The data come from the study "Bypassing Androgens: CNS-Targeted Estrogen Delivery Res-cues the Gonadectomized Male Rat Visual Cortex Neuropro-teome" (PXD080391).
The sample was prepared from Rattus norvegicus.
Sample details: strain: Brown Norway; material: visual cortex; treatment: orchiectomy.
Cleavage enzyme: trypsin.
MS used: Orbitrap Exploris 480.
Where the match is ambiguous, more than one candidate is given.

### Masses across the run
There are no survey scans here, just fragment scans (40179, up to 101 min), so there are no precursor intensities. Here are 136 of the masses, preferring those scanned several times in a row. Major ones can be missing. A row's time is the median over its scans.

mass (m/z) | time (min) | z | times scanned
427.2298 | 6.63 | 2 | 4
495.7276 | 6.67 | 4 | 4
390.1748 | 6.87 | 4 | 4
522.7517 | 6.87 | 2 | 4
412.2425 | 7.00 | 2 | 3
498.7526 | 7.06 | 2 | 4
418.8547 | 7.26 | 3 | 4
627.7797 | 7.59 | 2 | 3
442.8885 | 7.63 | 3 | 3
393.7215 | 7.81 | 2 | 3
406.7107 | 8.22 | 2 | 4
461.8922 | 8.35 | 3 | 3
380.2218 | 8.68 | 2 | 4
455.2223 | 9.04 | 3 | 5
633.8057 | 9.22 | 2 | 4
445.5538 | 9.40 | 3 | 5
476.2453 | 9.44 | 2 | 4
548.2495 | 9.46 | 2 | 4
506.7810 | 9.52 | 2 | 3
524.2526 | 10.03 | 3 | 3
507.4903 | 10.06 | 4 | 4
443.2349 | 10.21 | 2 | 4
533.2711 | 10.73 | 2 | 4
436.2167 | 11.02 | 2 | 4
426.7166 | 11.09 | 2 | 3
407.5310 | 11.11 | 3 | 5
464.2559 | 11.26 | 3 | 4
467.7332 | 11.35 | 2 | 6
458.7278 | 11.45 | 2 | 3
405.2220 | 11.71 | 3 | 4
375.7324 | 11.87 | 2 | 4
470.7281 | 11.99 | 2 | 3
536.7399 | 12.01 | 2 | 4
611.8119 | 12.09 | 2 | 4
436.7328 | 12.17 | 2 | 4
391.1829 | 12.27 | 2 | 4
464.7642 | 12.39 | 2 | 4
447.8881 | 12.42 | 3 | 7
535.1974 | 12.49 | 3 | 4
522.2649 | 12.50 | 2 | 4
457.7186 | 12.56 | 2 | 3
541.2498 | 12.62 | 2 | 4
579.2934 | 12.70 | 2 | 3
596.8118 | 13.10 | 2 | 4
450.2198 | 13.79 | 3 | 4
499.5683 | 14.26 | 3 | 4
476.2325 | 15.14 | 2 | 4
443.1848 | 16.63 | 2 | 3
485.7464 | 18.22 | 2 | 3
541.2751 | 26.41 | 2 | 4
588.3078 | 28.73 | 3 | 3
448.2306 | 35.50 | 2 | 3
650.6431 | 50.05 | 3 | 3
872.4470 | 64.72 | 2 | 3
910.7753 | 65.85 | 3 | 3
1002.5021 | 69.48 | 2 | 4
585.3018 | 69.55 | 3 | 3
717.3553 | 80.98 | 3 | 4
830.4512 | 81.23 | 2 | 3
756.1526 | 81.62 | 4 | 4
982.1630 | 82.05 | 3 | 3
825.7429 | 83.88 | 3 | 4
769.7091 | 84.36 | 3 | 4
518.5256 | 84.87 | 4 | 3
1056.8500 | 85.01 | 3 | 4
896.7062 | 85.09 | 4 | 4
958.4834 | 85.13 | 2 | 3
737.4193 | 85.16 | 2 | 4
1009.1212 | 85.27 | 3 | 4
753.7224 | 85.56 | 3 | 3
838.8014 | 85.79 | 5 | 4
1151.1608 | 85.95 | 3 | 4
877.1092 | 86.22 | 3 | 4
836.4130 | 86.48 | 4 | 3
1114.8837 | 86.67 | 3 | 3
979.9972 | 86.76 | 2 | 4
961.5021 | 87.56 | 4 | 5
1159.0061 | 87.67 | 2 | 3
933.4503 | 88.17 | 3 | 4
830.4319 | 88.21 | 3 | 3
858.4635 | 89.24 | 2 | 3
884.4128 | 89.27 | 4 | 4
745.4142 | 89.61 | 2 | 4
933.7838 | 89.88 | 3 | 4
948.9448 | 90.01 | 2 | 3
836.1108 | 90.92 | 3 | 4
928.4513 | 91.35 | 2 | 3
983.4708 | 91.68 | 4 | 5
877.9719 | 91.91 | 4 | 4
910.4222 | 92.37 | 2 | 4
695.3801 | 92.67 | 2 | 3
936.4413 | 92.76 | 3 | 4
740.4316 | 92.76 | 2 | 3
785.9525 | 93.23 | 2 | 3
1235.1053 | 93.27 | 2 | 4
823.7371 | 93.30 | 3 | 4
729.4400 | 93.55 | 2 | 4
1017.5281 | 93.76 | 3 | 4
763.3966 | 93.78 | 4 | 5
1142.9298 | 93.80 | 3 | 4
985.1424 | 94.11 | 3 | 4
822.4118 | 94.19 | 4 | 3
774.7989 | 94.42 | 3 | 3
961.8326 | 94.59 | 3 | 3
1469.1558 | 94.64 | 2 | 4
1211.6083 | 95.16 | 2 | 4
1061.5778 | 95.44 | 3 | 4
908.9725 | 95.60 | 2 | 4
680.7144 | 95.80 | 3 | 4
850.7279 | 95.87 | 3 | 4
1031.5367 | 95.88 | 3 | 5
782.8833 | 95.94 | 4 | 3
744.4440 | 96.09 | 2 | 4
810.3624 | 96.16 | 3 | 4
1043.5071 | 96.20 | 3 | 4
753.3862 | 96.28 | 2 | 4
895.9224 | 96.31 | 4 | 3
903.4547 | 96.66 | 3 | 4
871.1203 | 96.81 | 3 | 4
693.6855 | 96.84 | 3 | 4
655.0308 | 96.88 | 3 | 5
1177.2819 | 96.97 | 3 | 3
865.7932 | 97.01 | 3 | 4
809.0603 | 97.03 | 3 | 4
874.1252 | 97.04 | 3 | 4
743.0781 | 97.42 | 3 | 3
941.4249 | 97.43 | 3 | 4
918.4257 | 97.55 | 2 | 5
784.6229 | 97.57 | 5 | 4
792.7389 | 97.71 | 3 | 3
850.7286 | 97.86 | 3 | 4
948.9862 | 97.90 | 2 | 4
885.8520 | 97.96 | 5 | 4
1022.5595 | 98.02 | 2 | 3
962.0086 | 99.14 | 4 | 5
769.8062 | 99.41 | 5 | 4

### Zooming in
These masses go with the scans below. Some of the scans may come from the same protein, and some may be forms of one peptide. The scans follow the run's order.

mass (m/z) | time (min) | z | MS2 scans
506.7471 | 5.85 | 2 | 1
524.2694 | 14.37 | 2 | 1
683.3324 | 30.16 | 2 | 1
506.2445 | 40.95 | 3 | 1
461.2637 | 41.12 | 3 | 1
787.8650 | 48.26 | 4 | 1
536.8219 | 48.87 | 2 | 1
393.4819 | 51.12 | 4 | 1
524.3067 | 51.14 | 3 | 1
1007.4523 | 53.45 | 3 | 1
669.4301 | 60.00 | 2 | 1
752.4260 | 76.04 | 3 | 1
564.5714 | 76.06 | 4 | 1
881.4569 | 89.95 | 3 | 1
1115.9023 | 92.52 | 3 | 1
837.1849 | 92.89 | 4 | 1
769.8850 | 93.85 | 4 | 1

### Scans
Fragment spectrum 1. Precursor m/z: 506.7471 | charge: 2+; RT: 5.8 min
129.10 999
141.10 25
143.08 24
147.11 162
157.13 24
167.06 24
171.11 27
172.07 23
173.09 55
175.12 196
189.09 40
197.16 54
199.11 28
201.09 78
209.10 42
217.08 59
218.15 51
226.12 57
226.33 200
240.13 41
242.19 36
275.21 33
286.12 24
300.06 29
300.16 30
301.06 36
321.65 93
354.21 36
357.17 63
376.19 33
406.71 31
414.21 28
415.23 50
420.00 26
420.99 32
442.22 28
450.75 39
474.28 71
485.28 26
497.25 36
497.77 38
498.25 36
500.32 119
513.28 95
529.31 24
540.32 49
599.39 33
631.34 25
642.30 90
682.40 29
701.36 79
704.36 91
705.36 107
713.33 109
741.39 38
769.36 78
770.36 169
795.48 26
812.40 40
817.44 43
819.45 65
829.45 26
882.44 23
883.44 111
Matched peaks: y1 (175.12) | y8 (883.44) | y6 (713.33) | y5 2+ (321.65) | y5 (642.30) | b2 (201.09) | y6 2+ (357.17) | a2 (173.09) | y7 (812.40) | y3 (376.19) | y7 2+ (406.71) | b3 (300.16) | y8 2+ (442.22)
Top hit: EAVAHESNR
Confidence: 0.90
Protein: Gamma-soluble NSF attachment protein (Napg, A6IXL2)

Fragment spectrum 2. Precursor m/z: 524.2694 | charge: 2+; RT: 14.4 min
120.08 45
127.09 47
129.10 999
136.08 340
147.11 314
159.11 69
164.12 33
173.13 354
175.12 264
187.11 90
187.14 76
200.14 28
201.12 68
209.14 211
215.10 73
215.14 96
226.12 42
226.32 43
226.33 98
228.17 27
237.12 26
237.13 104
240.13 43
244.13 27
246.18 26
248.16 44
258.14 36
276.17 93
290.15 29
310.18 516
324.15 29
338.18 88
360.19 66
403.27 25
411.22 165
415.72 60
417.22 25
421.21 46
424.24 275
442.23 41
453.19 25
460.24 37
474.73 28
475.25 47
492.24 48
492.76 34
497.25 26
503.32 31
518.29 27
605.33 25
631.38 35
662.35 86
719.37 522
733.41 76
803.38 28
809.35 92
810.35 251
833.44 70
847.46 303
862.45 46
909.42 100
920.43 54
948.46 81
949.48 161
Matched peaks: y1-H2O (129.10) | y1 (147.11) | a2 (187.11) | y8 (948.46) | b2 (215.10) | y7 (833.44) | y2-NH3 (258.14) | y5 (631.38) | y8 2+ (474.73) | y4 (518.29) | y3 (403.27) | y7 2+ (417.22)
Top hit: VDSDIDKQK
Confidence: 0.90
Protein: Receptor-type tyrosine-protein phosphatase N2 (Ptprn2, Q63475)
Further peaks fit a co-eluting peptide: VSETEVKEK, 2+, precursor 524.78. Ions: y4 (503.32) | y6 (733.41) | y7 (862.45) | y8 (949.48)

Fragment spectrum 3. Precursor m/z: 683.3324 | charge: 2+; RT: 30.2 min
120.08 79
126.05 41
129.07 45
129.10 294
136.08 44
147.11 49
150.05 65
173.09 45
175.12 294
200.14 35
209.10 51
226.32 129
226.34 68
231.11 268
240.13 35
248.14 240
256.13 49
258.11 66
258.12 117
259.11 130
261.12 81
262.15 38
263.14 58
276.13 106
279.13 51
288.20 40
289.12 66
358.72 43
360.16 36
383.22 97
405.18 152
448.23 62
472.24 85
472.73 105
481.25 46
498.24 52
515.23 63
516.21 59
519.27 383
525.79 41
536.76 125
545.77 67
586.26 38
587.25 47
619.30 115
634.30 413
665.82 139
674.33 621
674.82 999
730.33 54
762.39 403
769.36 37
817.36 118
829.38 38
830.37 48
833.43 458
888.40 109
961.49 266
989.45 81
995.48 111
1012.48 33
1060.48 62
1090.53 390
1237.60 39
Matched peaks: precursor-NH3 2+ (674.82) | precursor-H2O 2+ (674.33) | y7 (833.43) | y5 (634.30) | y6 (762.39) | y9 (1090.53) | y4 (519.27) | y1 (175.12) | y8 (961.49) | a2 (248.14) | b3 (405.18) | b2-NH3 (259.11) | y9-H2O 2+ (536.76) | b2-H2O (258.12) | y10 2+ (619.30) | b2 (276.13) | y8-NH3 2+ (472.73) | y8-H2O 2+ (472.24) | immonium F (120.08) | y9 2+ (545.77) | internal EQ (258.11) | b4-H2O (515.23) | y3 (448.23) | b4-NH3 (516.21) | b7-NH3 (830.37) | b5-NH3 (587.25) | y8 2+ (481.25) | y2 (288.20) | y10 (1237.60) | b5-H2O (586.26) | b7-H2O (829.38) | internal AK (200.14)
Top hit: QFEQAKDAC[Carbamidomethyl]LR
Confidence: 0.99
Protein: Gamma-soluble NSF attachment protein (Napg, A6IXL2)

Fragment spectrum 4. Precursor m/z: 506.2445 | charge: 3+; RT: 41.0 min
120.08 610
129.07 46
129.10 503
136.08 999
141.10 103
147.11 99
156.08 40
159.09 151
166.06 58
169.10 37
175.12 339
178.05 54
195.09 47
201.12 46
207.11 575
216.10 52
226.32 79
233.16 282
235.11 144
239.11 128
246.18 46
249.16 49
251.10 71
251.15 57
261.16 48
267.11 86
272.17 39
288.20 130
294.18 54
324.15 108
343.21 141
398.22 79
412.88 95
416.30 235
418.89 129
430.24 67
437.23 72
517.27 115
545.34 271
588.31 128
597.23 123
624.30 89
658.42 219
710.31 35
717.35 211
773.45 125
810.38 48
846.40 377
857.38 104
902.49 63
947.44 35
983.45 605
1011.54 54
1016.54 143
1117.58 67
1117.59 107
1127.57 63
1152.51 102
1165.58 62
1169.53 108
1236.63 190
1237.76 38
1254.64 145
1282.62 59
Matched peaks: immonium Y (136.08) | y9 (983.45) | a2 (207.11) | y8 (846.40) | y1 (175.12) | y7 (717.35) | immonium W (159.09) | b2 (235.11) | y3 (343.21) | internal HE-CO (239.11) | y6 (588.31) | y5 (517.27) | internal WH (324.15) | y10 (1169.53) | internal PA-CO (141.10) | y10-NH3 (1152.51) | internal HE (267.11) | internal LWH (437.23) | y4 (430.24) | y11 (1282.62) | internal PA (169.10)
Top hit: AYLWHEEASSPAR
Confidence: 0.99
Protein: Receptor-type tyrosine-protein phosphatase N2 (Ptprn2, Q63475)
Further peaks fit a co-eluting peptide: FIHTNEDLEKLR, 3+, precursor 505.60. Ions: b2 (261.16) | y2 (288.20) | b3 (398.22) | y3 (416.30) | y4 (545.34) | y5 (658.42) | y6 (773.45) | b7 (857.38) | y7 (902.49) | y8 (1016.54) | y9 (1117.59) | y10 (1254.64)

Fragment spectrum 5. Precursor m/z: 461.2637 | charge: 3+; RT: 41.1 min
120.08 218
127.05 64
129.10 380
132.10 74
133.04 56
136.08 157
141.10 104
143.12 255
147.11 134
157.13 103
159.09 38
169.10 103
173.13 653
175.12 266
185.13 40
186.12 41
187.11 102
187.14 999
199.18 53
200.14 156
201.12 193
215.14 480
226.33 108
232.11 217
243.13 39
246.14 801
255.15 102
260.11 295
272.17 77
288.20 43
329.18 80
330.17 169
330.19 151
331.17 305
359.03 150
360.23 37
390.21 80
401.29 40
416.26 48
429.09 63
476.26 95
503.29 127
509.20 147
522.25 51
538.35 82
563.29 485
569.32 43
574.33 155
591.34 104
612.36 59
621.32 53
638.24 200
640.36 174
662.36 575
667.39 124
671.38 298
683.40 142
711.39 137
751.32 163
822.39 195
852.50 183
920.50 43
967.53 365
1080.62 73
Matched peaks: y6 (671.38) | y1 (175.12) | immonium F (120.08) | b6 (640.36) | y5 (574.33) | a7 (683.40) | b7 (711.39) | y4 (503.29) | a2 (141.10) | b2 (169.10) | y3 (390.21) | a6 (612.36) | b5 (569.32)
Top hit: APRPFAAPALSQR
Confidence: 0.90
Protein: Receptor-type tyrosine-protein phosphatase N2 (Ptprn2, Q63475)
Further peaks fit a co-eluting peptide: VC[Carbamidomethyl]VSGFPR, 2+, precursor 461.23. Ions: b2 (260.11) | y2 (272.17) | y4 (476.26) | y5 (563.29) | y6 (662.36) | y7 (822.39)

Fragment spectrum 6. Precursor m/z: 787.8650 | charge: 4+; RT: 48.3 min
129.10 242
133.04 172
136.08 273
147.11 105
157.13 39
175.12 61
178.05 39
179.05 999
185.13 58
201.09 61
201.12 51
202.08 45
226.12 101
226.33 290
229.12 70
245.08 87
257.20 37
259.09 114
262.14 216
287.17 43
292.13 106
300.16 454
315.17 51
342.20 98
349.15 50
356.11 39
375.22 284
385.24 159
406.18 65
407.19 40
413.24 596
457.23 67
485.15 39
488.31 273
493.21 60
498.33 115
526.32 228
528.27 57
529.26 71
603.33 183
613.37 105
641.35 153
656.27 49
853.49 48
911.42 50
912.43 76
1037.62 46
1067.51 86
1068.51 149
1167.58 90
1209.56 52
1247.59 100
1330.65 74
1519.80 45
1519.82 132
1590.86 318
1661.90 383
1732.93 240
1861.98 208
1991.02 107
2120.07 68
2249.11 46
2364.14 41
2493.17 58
Matched peaks: y1 (179.05) | b18 (1661.90) | b17 (1590.86) | immonium Y (136.08) | b2 2+ (129.10) | b19 (1732.93) | b20 (1861.98) | immonium C(cam) (133.04) | b16 (1519.82) | internal EE (259.09) | b21 (1991.02) | y2 (292.13) | b6 (613.37) | internal PQ (226.12) | internal ED (245.08) | b22 (2120.07) | y4 (406.18) | internal AE (201.09) | y5 (493.21) | b25 (2493.17) | internal SGGL (315.17) | y3 (349.15) | y6 (656.27) | b10 (1037.62) | b23 (2249.11) | internal SGG (202.08) | b24 (2364.14) | b2 (257.20)
Top hit: KKSPATPQAKPEGAAGAAAEEEEDEYSGGLC[Carbamidomethyl]
Confidence: 0.99
Protein: Gamma-soluble NSF attachment protein (Napg, A6IXL2)

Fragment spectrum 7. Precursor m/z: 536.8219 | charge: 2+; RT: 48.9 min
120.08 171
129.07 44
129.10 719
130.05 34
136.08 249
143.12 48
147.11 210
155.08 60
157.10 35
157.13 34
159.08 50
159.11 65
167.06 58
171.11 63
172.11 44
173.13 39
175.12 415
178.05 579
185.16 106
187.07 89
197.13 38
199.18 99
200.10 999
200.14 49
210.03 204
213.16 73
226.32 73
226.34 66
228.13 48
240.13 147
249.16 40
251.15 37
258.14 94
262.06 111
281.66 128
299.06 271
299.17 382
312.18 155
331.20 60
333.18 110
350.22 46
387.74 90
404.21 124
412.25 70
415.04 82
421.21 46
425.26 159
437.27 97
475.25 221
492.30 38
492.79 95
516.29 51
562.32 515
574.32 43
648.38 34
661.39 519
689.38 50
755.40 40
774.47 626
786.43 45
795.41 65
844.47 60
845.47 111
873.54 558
Matched peaks: b2 (200.10) | y6 (774.47) | y7 (873.54) | y5 (661.39) | y4 (562.32) | y1 (175.12) | b3 (299.17) | y3 (425.26) | y2 (312.18) | y4 2+ (281.66) | internal VL-CO (185.16) | y7 2+ (437.27) | y8-NH3 2+ (492.79) | y6 2+ (387.74) | internal VL (213.16) | b4 (412.25) | y5 2+ (331.20) | internal QV-CO (200.14) | internal QV (228.13) | internal LVH (350.22) | a2 (172.11) | internal HL (251.15) | b6 (648.38)
Top hit: AQVLVHLHR
Confidence: 0.99
Protein: Gamma-soluble NSF attachment protein (Napg, A6IXL2)

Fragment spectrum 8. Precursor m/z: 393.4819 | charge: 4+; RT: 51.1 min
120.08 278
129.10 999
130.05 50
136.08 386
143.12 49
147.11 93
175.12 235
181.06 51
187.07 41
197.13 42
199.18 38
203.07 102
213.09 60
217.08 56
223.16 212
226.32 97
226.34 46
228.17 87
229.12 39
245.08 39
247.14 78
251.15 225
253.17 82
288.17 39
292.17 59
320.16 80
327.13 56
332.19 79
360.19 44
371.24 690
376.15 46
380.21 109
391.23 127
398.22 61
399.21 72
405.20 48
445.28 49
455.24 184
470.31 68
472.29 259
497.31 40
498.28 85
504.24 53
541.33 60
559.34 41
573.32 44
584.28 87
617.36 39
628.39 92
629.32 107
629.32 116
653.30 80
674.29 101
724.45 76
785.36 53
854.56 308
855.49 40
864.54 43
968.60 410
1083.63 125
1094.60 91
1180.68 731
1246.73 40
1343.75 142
Matched peaks: y10 (1180.68) | y6 2+ (371.24) | y8 (968.60) | immonium Y (136.08) | y7 (854.56) | y4 (472.29) | y1 (175.12) | y11 (1343.75) | b3 (391.23) | y9 (1083.63) | y5 (628.39) | b2 (228.17) | y6-NH3 (724.45) | internal PD (213.09) | internal KY (292.17) | internal PDN (327.13) | internal KYPD (504.24) | internal YPD (376.15)
Top hit: VKYPDNLLRPLSR
Confidence: 0.99
Protein: Receptor-type tyrosine-protein phosphatase N2 (Ptprn2, Q63475)

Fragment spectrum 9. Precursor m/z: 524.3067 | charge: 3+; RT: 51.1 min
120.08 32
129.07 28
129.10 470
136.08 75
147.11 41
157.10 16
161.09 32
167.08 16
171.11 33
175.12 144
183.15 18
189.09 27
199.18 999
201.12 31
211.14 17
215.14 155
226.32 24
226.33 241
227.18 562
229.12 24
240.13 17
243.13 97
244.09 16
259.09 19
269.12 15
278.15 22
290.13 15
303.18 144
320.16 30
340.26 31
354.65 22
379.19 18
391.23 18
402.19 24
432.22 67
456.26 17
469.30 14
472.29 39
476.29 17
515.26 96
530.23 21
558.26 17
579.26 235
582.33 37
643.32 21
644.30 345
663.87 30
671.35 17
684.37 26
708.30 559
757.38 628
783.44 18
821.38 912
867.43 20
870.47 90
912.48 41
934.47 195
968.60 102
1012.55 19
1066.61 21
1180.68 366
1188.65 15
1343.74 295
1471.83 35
The same neutral mass as scan 8, in a different charge state and at about the same time. Recurring here: that scan's b3, y1, y4, y8, y10 and y11.
Matched peaks: y10 (1180.68) | y11 (1343.74) | y1 (175.12) | y8 (968.60) | immonium Y (136.08) | y4 (472.29) | y10-NH3 2+ (582.33) | y12 (1471.83) | y11-NH3 2+ (663.87) | y9-NH3 (1066.61) | b3 (391.23) | b2-NH3 (211.14) | y8-NH3 2+ (476.29)
Top hit: VKYPDNLLRPLSR
Confidence: 0.99
Protein: Receptor-type tyrosine-protein phosphatase N2 (Ptprn2, Q63475)
Further peaks fit a co-eluting peptide: LLIEM[Oxidation]EQR, 2+, precursor 524.28. Ions: b2 (227.18) | y2 (303.18) | b3 (340.26) | y3 (432.22) | b4 (469.30) | y4 (579.26) | y5 (708.30) | y6 (821.38) | y7 (934.47)

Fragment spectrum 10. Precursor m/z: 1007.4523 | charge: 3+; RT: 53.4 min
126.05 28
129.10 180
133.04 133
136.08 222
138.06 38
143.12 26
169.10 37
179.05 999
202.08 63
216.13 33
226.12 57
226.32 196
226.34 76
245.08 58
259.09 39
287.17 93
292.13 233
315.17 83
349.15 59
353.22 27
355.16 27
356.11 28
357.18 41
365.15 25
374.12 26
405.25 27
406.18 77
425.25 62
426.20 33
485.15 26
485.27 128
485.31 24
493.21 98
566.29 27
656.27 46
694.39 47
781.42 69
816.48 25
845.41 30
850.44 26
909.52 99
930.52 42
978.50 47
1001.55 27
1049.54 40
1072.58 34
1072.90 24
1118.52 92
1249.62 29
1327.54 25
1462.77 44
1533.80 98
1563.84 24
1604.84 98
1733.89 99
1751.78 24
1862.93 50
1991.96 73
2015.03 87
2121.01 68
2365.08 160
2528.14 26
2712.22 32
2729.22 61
Compared with scan 6, the neutral mass is about 128.10 Da lighter. The peaks in common include scan 6's y1, y2, y3, y4, y5 and y6. Moved by the same mass: scan 6's b6 to 485.27 (b5 here), b10 to 909.52 (b9 here), b17 to 1462.77 (b16 here), b18 to 1533.80 (b17 here), b19 to 1604.84 (b18 here).
Matched peaks: y1 (179.05) | y2 (292.13) | immonium Y (136.08) | b24 (2365.08) | immonium C(cam) (133.04) | b5 (485.27) | b9 (909.52) | b19 (1733.89) | y5 (493.21) | b17 (1533.80) | b18 (1604.84) | b23 2+ (1118.52) | internal SGGL (315.17) | y4 (406.18) | b21 (1991.96) | b8 (781.42) | b22 (2121.01) | internal SGG (202.08) | internal PQAK (425.25) | b28 (2729.22) | y3 (349.15) | internal ED (245.08) | internal PQ (226.12) | b20 (1862.93) | y6 (656.27) | b16 (1462.77) | internal SPAT (357.18) | internal EE (259.09) | internal PA (169.10) | b2 (216.13) | internal PEGAA (426.20) | internal EED-H2O (356.11) | internal PATPQA (566.29) | internal PEGA (355.16) | internal EED (374.12) | b25 (2528.14) | internal YSGG (365.15)
Top hit: KSPATPQAKPEGAAGAAAEEEEDEYSGGLC[Carbamidomethyl]
Confidence: 0.99
Protein: Gamma-soluble NSF attachment protein (Napg, A6IXL2)

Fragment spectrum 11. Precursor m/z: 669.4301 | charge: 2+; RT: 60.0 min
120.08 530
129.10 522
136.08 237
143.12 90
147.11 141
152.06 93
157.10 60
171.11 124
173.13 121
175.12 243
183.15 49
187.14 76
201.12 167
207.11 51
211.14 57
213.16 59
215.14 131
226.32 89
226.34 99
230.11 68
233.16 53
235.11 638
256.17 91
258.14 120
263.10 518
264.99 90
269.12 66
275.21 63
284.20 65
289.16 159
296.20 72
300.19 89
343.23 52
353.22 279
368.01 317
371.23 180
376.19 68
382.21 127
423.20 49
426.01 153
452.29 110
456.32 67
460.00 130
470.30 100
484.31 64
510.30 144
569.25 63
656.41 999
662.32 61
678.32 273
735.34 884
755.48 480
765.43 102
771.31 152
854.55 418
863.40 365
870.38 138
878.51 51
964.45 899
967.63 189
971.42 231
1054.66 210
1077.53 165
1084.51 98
Matched peaks: y7 (656.41) | y1-H2O (129.10) | y8 (755.48) | y9 (854.55) | b4-H2O (353.22) | y11 (1054.66) | y10 (967.63) | b4 (371.23) | internal PGGGIK (510.30) | y1 (147.11) | internal PGGGI (382.21) | b2 (171.11) | internal GLS (258.14) | a2 (143.12) | internal SLV (300.19) | internal VVP (296.20) | a5 (456.32) | internal PGGG (269.12) | b3 (284.20) | b5 (484.31) | y2 (275.21) | a4 (343.23)
Top hit: LGLSLVVPGGGIKK
Confidence: 0.99
Protein: Gamma-soluble NSF attachment protein (Napg, A6IXL2)
Further peaks fit a co-eluting peptide: VGVLTVSDSC[Carbamidomethyl]FR, 2+, precursor 670.34. Ions: b2 (157.10) | y1 (175.12) | b3 (256.17) | b5 (470.30) | y4 (569.25) | y6 (771.31) | y7 (870.38) | y8 (971.42) | y9 (1084.51)

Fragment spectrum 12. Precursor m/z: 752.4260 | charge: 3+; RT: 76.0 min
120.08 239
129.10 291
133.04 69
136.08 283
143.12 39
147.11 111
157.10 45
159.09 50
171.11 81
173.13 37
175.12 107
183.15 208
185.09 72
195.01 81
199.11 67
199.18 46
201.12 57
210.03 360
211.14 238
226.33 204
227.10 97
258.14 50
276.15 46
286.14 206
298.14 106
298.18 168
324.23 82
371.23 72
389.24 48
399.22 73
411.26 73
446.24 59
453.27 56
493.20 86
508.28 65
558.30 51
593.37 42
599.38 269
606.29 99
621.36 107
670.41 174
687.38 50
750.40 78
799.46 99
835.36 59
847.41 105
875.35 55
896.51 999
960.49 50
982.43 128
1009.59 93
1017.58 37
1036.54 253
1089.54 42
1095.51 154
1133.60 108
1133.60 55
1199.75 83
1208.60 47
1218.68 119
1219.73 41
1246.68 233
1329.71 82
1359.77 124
Matched peaks: y8 (896.51) | y1-H2O (129.10) | y5 (599.38) | b10 (1036.54) | internal PL (211.14) | b12 (1246.68) | internal PL-CO (183.15) | b3 (286.14) | y6 (670.41) | internal SPL (298.18) | b13 (1359.77) | a12 (1218.68) | y1 (147.11) | b11 (1133.60) | internal PLLPEA (621.36) | internal PEA (298.14) | y7 (799.46) | internal PE (227.10) | y9 (1009.59) | internal PLL (324.23) | b2 (171.11) | b4 (399.22) | internal SPLL (411.26) | y3-H2O (371.23) | internal SP (185.09) | internal PE-CO (199.11) | internal PEAPL (508.28) | internal LLPE (453.27) | b11-H2O 2+ (558.30) | a3 (258.14) | y3 (389.24) | y2 (276.15) | internal SP-CO (157.10) | y11 (1219.73) | a2 (143.12)
Top hit: LGDLLKDHGSPLLPEAPLLEK
Confidence: 0.99
Protein: Receptor-type tyrosine-protein phosphatase N2 (Ptprn2, Q63475)

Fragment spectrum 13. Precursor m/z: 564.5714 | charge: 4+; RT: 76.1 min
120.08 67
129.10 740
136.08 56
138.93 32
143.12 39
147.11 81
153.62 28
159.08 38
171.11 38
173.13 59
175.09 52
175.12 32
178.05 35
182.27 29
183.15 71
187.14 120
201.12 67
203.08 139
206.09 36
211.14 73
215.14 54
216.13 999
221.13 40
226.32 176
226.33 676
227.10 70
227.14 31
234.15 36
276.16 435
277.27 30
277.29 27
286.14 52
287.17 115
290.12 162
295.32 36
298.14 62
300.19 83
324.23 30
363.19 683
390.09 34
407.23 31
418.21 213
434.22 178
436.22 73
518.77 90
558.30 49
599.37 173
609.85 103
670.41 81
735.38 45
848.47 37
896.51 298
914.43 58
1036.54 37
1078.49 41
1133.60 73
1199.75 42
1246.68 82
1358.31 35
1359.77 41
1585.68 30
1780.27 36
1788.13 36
The same neutral mass as scan 12, in a different charge state and at about the same time. The peaks in common include scan 12's b11, b12, b13, y1, y2, y5, y6 and y8.
Matched peaks: y1-H2O (129.10) | y2 (276.16) | y8 (896.51) | y5 (599.37) | b10 2+ (518.77) | y5 2+ (300.19) | b12 (1246.68) | y6 (670.41) | y1 (147.11) | b11 (1133.60) | internal PEA (298.14) | b3 (286.14) | b11-H2O 2+ (558.30) | b13 (1359.77) | a2 (143.12) | b2 (171.11) | b10 (1036.54) | internal PLL (324.23)
Top hit: LGDLLKDHGSPLLPEAPLLEK
Confidence: 0.99
Protein: Receptor-type tyrosine-protein phosphatase N2 (Ptprn2, Q63475)

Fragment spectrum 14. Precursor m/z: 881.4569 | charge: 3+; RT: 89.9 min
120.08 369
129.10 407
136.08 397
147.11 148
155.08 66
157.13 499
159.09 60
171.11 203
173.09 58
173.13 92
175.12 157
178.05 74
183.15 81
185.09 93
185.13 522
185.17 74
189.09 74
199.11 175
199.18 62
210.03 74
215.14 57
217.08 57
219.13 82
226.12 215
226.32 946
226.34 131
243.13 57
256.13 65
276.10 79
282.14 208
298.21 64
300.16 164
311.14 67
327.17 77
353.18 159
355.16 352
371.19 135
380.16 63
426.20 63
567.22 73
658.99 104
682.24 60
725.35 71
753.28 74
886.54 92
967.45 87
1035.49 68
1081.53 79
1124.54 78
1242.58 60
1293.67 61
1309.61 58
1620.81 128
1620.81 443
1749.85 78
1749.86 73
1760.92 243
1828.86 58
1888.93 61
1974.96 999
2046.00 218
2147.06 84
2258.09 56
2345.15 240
Matched peaks: y16 (1974.96) | b2 (185.13) | a2 (157.13) | y1-H2O (129.10) | immonium Y (136.08) | internal PQE (355.16) | y20 (2345.15) | y17 (2046.00) | internal PTT-H2O (282.14) | internal PTT (300.16) | y1 (147.11) | internal PTTA (371.19) | y13 (1620.81) | y7 (886.54) | y18 (2147.06) | y19 2+ (1124.54) | y14 (1749.86) | b3 (298.21) | internal APQE (426.20) | y10 (1293.67)
Top hit: ALIPTTAPQEPETYEDIIRDIEK
Confidence: 0.99
Protein: Aromatic-L-amino-acid decarboxylase (Ddc, P14173)

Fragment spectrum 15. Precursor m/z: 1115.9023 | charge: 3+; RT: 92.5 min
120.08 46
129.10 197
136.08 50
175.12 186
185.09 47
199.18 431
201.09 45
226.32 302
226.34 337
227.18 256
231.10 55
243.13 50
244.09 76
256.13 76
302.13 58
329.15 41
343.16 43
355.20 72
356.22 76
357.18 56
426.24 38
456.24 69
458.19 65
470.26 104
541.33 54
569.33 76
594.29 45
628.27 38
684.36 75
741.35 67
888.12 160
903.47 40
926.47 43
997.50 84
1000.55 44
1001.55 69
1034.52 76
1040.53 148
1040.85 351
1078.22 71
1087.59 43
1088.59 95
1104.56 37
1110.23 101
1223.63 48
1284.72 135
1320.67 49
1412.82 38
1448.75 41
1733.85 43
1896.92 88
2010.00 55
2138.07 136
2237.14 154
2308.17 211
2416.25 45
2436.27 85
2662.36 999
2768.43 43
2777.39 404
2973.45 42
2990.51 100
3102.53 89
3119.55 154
Matched peaks: y22 (2662.36) | a2 (199.18) | y23 (2777.39) | y26 3+ iso1 (1040.85) | b2 (227.18) | y19 (2308.17) | y1 (175.12) | y18 (2237.14) | y26 (3119.55) | y26 3+ (1040.53) | y17 (2138.07) | b4 (470.26) | precursor-NH3 3+ (1110.23) | y25 (2990.51) | y26-NH3 (3102.53) | y15 (1896.92) | y20 (2436.27) | y25 3+ (997.50) | b5 (569.33) | b3 (356.22) | internal EN (244.09) | b6 (684.36) | internal PEK (355.20) | y27 3+ (1078.22) | internal IENV (456.24) | internal ENVD (458.19) | internal IEN (357.18) | y16 (2010.00) | a5 (541.33) | internal IE (243.13) | immonium Y (136.08) | immonium F (120.08) | y14 (1733.85) | internal ENV (343.16) | internal NVD (329.15) | internal PEKA (426.24)
Top hit: LIENVDPEKAVQLYQQTANVFENEERLR
Confidence: 0.90
Protein: Gamma-soluble NSF attachment protein (Napg, A6IXL2)

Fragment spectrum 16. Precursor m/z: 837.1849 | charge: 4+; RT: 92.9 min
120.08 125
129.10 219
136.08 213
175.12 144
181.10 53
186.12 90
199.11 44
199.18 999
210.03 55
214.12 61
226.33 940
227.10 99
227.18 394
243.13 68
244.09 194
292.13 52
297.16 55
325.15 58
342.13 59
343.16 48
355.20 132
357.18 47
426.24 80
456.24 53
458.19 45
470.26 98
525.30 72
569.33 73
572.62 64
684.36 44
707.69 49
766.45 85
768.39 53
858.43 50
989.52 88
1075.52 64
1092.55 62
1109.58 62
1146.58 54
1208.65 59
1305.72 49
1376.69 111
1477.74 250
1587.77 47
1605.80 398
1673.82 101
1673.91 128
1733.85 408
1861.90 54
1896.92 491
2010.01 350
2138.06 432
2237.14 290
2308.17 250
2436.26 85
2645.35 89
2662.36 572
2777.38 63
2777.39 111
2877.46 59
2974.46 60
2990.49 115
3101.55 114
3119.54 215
Same neutral mass as scan 15, in a different charge state and at about the same time. Recurring here: scan 15's y17, y18, y19, y20, y22, y23, y25 and y26.
Matched peaks: a2 (199.18) | y22 (2662.36) | y15 (1896.92) | y17 (2138.06) | y14 (1733.85) | y13 (1605.80) | b2 (227.18) | y16 (2010.01) | y18 (2237.14) | y12 (1477.74) | y19 (2308.17) | y26 (3119.54) | immonium Y (136.08) | internal EN (244.09) | y1 (175.12) | internal PEK (355.20) | immonium F (120.08) | y25 (2990.49) | y26-H2O (3101.55) | y23 (2777.39) | y11 (1376.69) | internal PE (227.10) | b4 (470.26) | internal NV-CO (186.12) | y22-NH3 (2645.35) | y20 (2436.26) | internal PEKA (426.24) | b5 (569.33) | internal PEKAV (525.30) | internal IE (243.13) | y8-NH3 (1075.52) | y8 (1092.55) | b10 (1109.58) | internal NV (214.12) | b11 (1208.65) | internal DPE (342.13) | internal ENV-H2O (325.15) | internal IENV (456.24) | internal YQ (292.13) | y14-H2O 2+ (858.43) | internal ENV (343.16) | y13-H2O (1587.77) | internal IEN (357.18) | internal ENVD (458.19) | b6 (684.36) | internal PE-CO (199.11)
Top hit: LIENVDPEKAVQLYQQTANVFENEERLR
Confidence: 0.99
Protein: Gamma-soluble NSF attachment protein (Napg, A6IXL2)

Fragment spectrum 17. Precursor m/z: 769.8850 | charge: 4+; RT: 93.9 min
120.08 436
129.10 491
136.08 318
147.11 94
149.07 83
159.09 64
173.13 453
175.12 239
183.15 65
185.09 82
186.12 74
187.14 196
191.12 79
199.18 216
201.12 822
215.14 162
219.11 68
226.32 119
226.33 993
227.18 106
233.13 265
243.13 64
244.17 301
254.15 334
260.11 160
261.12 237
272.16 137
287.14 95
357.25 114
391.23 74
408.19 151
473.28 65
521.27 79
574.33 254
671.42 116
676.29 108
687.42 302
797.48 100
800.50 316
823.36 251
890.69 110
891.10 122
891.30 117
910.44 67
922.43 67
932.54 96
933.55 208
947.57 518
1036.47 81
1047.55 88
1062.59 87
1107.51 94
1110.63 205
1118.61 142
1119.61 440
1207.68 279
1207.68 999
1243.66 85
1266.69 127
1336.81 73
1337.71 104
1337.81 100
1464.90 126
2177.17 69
Compared with scan 16, the neutral mass is about 269.20 Da lighter. Recurring here: that scan's b2 and y1. Moved by the same mass: scan 16's y8 to 823.36 (y6 here), y11 to 1107.51 (y9 here).
Matched peaks: immonium F (120.08) | immonium Y (136.08) | y6 (823.36) | y1 (175.12) | a2 (199.18) | y5 (676.29) | b2 (227.18) | y9 (1107.51) | y8 (1036.47) | y7 (922.43)
Top hit: LIENVDPEKAVQLYQQTANVFENEER
Confidence: 0.90
Protein: Gamma-soluble NSF attachment protein (Napg, A6IXL2)
Further peaks fit a co-eluting peptide: LSAFGEYVAEILPK, 2+, precursor 768.92. Ions: y1 (147.11) | b2 (201.12) | y2 (244.17) | b3 (272.16) | y3 (357.25) | y8 (932.54) | y10 (1118.61)

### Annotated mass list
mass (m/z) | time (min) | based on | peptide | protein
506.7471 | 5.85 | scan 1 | EAVAHESNR | Napg
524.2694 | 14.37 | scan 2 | VDSDIDKQK | Ptprn2
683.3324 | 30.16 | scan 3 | QFEQAKDAC[Carbamidomethyl]LR | Napg
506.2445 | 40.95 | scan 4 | AYLWHEEASSPAR | Ptprn2
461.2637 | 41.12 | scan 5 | APRPFAAPALSQR | Ptprn2
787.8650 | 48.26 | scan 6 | KKSPATPQAKPEGAAGAAAEEEEDEYSGGLC[Carbamidomethyl] | Napg
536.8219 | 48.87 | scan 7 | AQVLVHLHR | Napg
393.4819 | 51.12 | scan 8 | VKYPDNLLRPLSR | Ptprn2
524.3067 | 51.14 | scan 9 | VKYPDNLLRPLSR | Ptprn2
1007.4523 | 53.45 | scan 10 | KSPATPQAKPEGAAGAAAEEEEDEYSGGLC[Carbamidomethyl] | Napg
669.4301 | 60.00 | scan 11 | LGLSLVVPGGGIKK | Napg
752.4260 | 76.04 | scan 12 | LGDLLKDHGSPLLPEAPLLEK | Ptprn2
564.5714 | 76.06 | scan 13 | LGDLLKDHGSPLLPEAPLLEK | Ptprn2
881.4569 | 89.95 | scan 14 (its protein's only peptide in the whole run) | ALIPTTAPQEPETYEDIIRDIEK | Ddc (rests on one peptide)
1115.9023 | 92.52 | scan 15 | LIENVDPEKAVQLYQQTANVFENEERLR | Napg
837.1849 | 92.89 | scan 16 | LIENVDPEKAVQLYQQTANVFENEERLR | Napg
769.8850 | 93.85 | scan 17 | LIENVDPEKAVQLYQQTANVFENEER | Napg

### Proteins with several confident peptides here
- Scans 1, 3, 6, 7, 10, 11, 15, 16 and 17: 8 peptides of Gamma-soluble NSF attachment protein (Napg, A6IXL2). These scans cover residues 50-69, 124-151, 199-207 and 269-312 of its 312 residues.
- Scans 2, 4, 5, 8, 9, 12 and 13: 5 peptides of Receptor-type tyrosine-protein phosphatase N2 (Ptprn2, Q63475). These scans cover residues 114-126, 207-219, 229-237, 268-280 and 387-407 of its 1004 residues.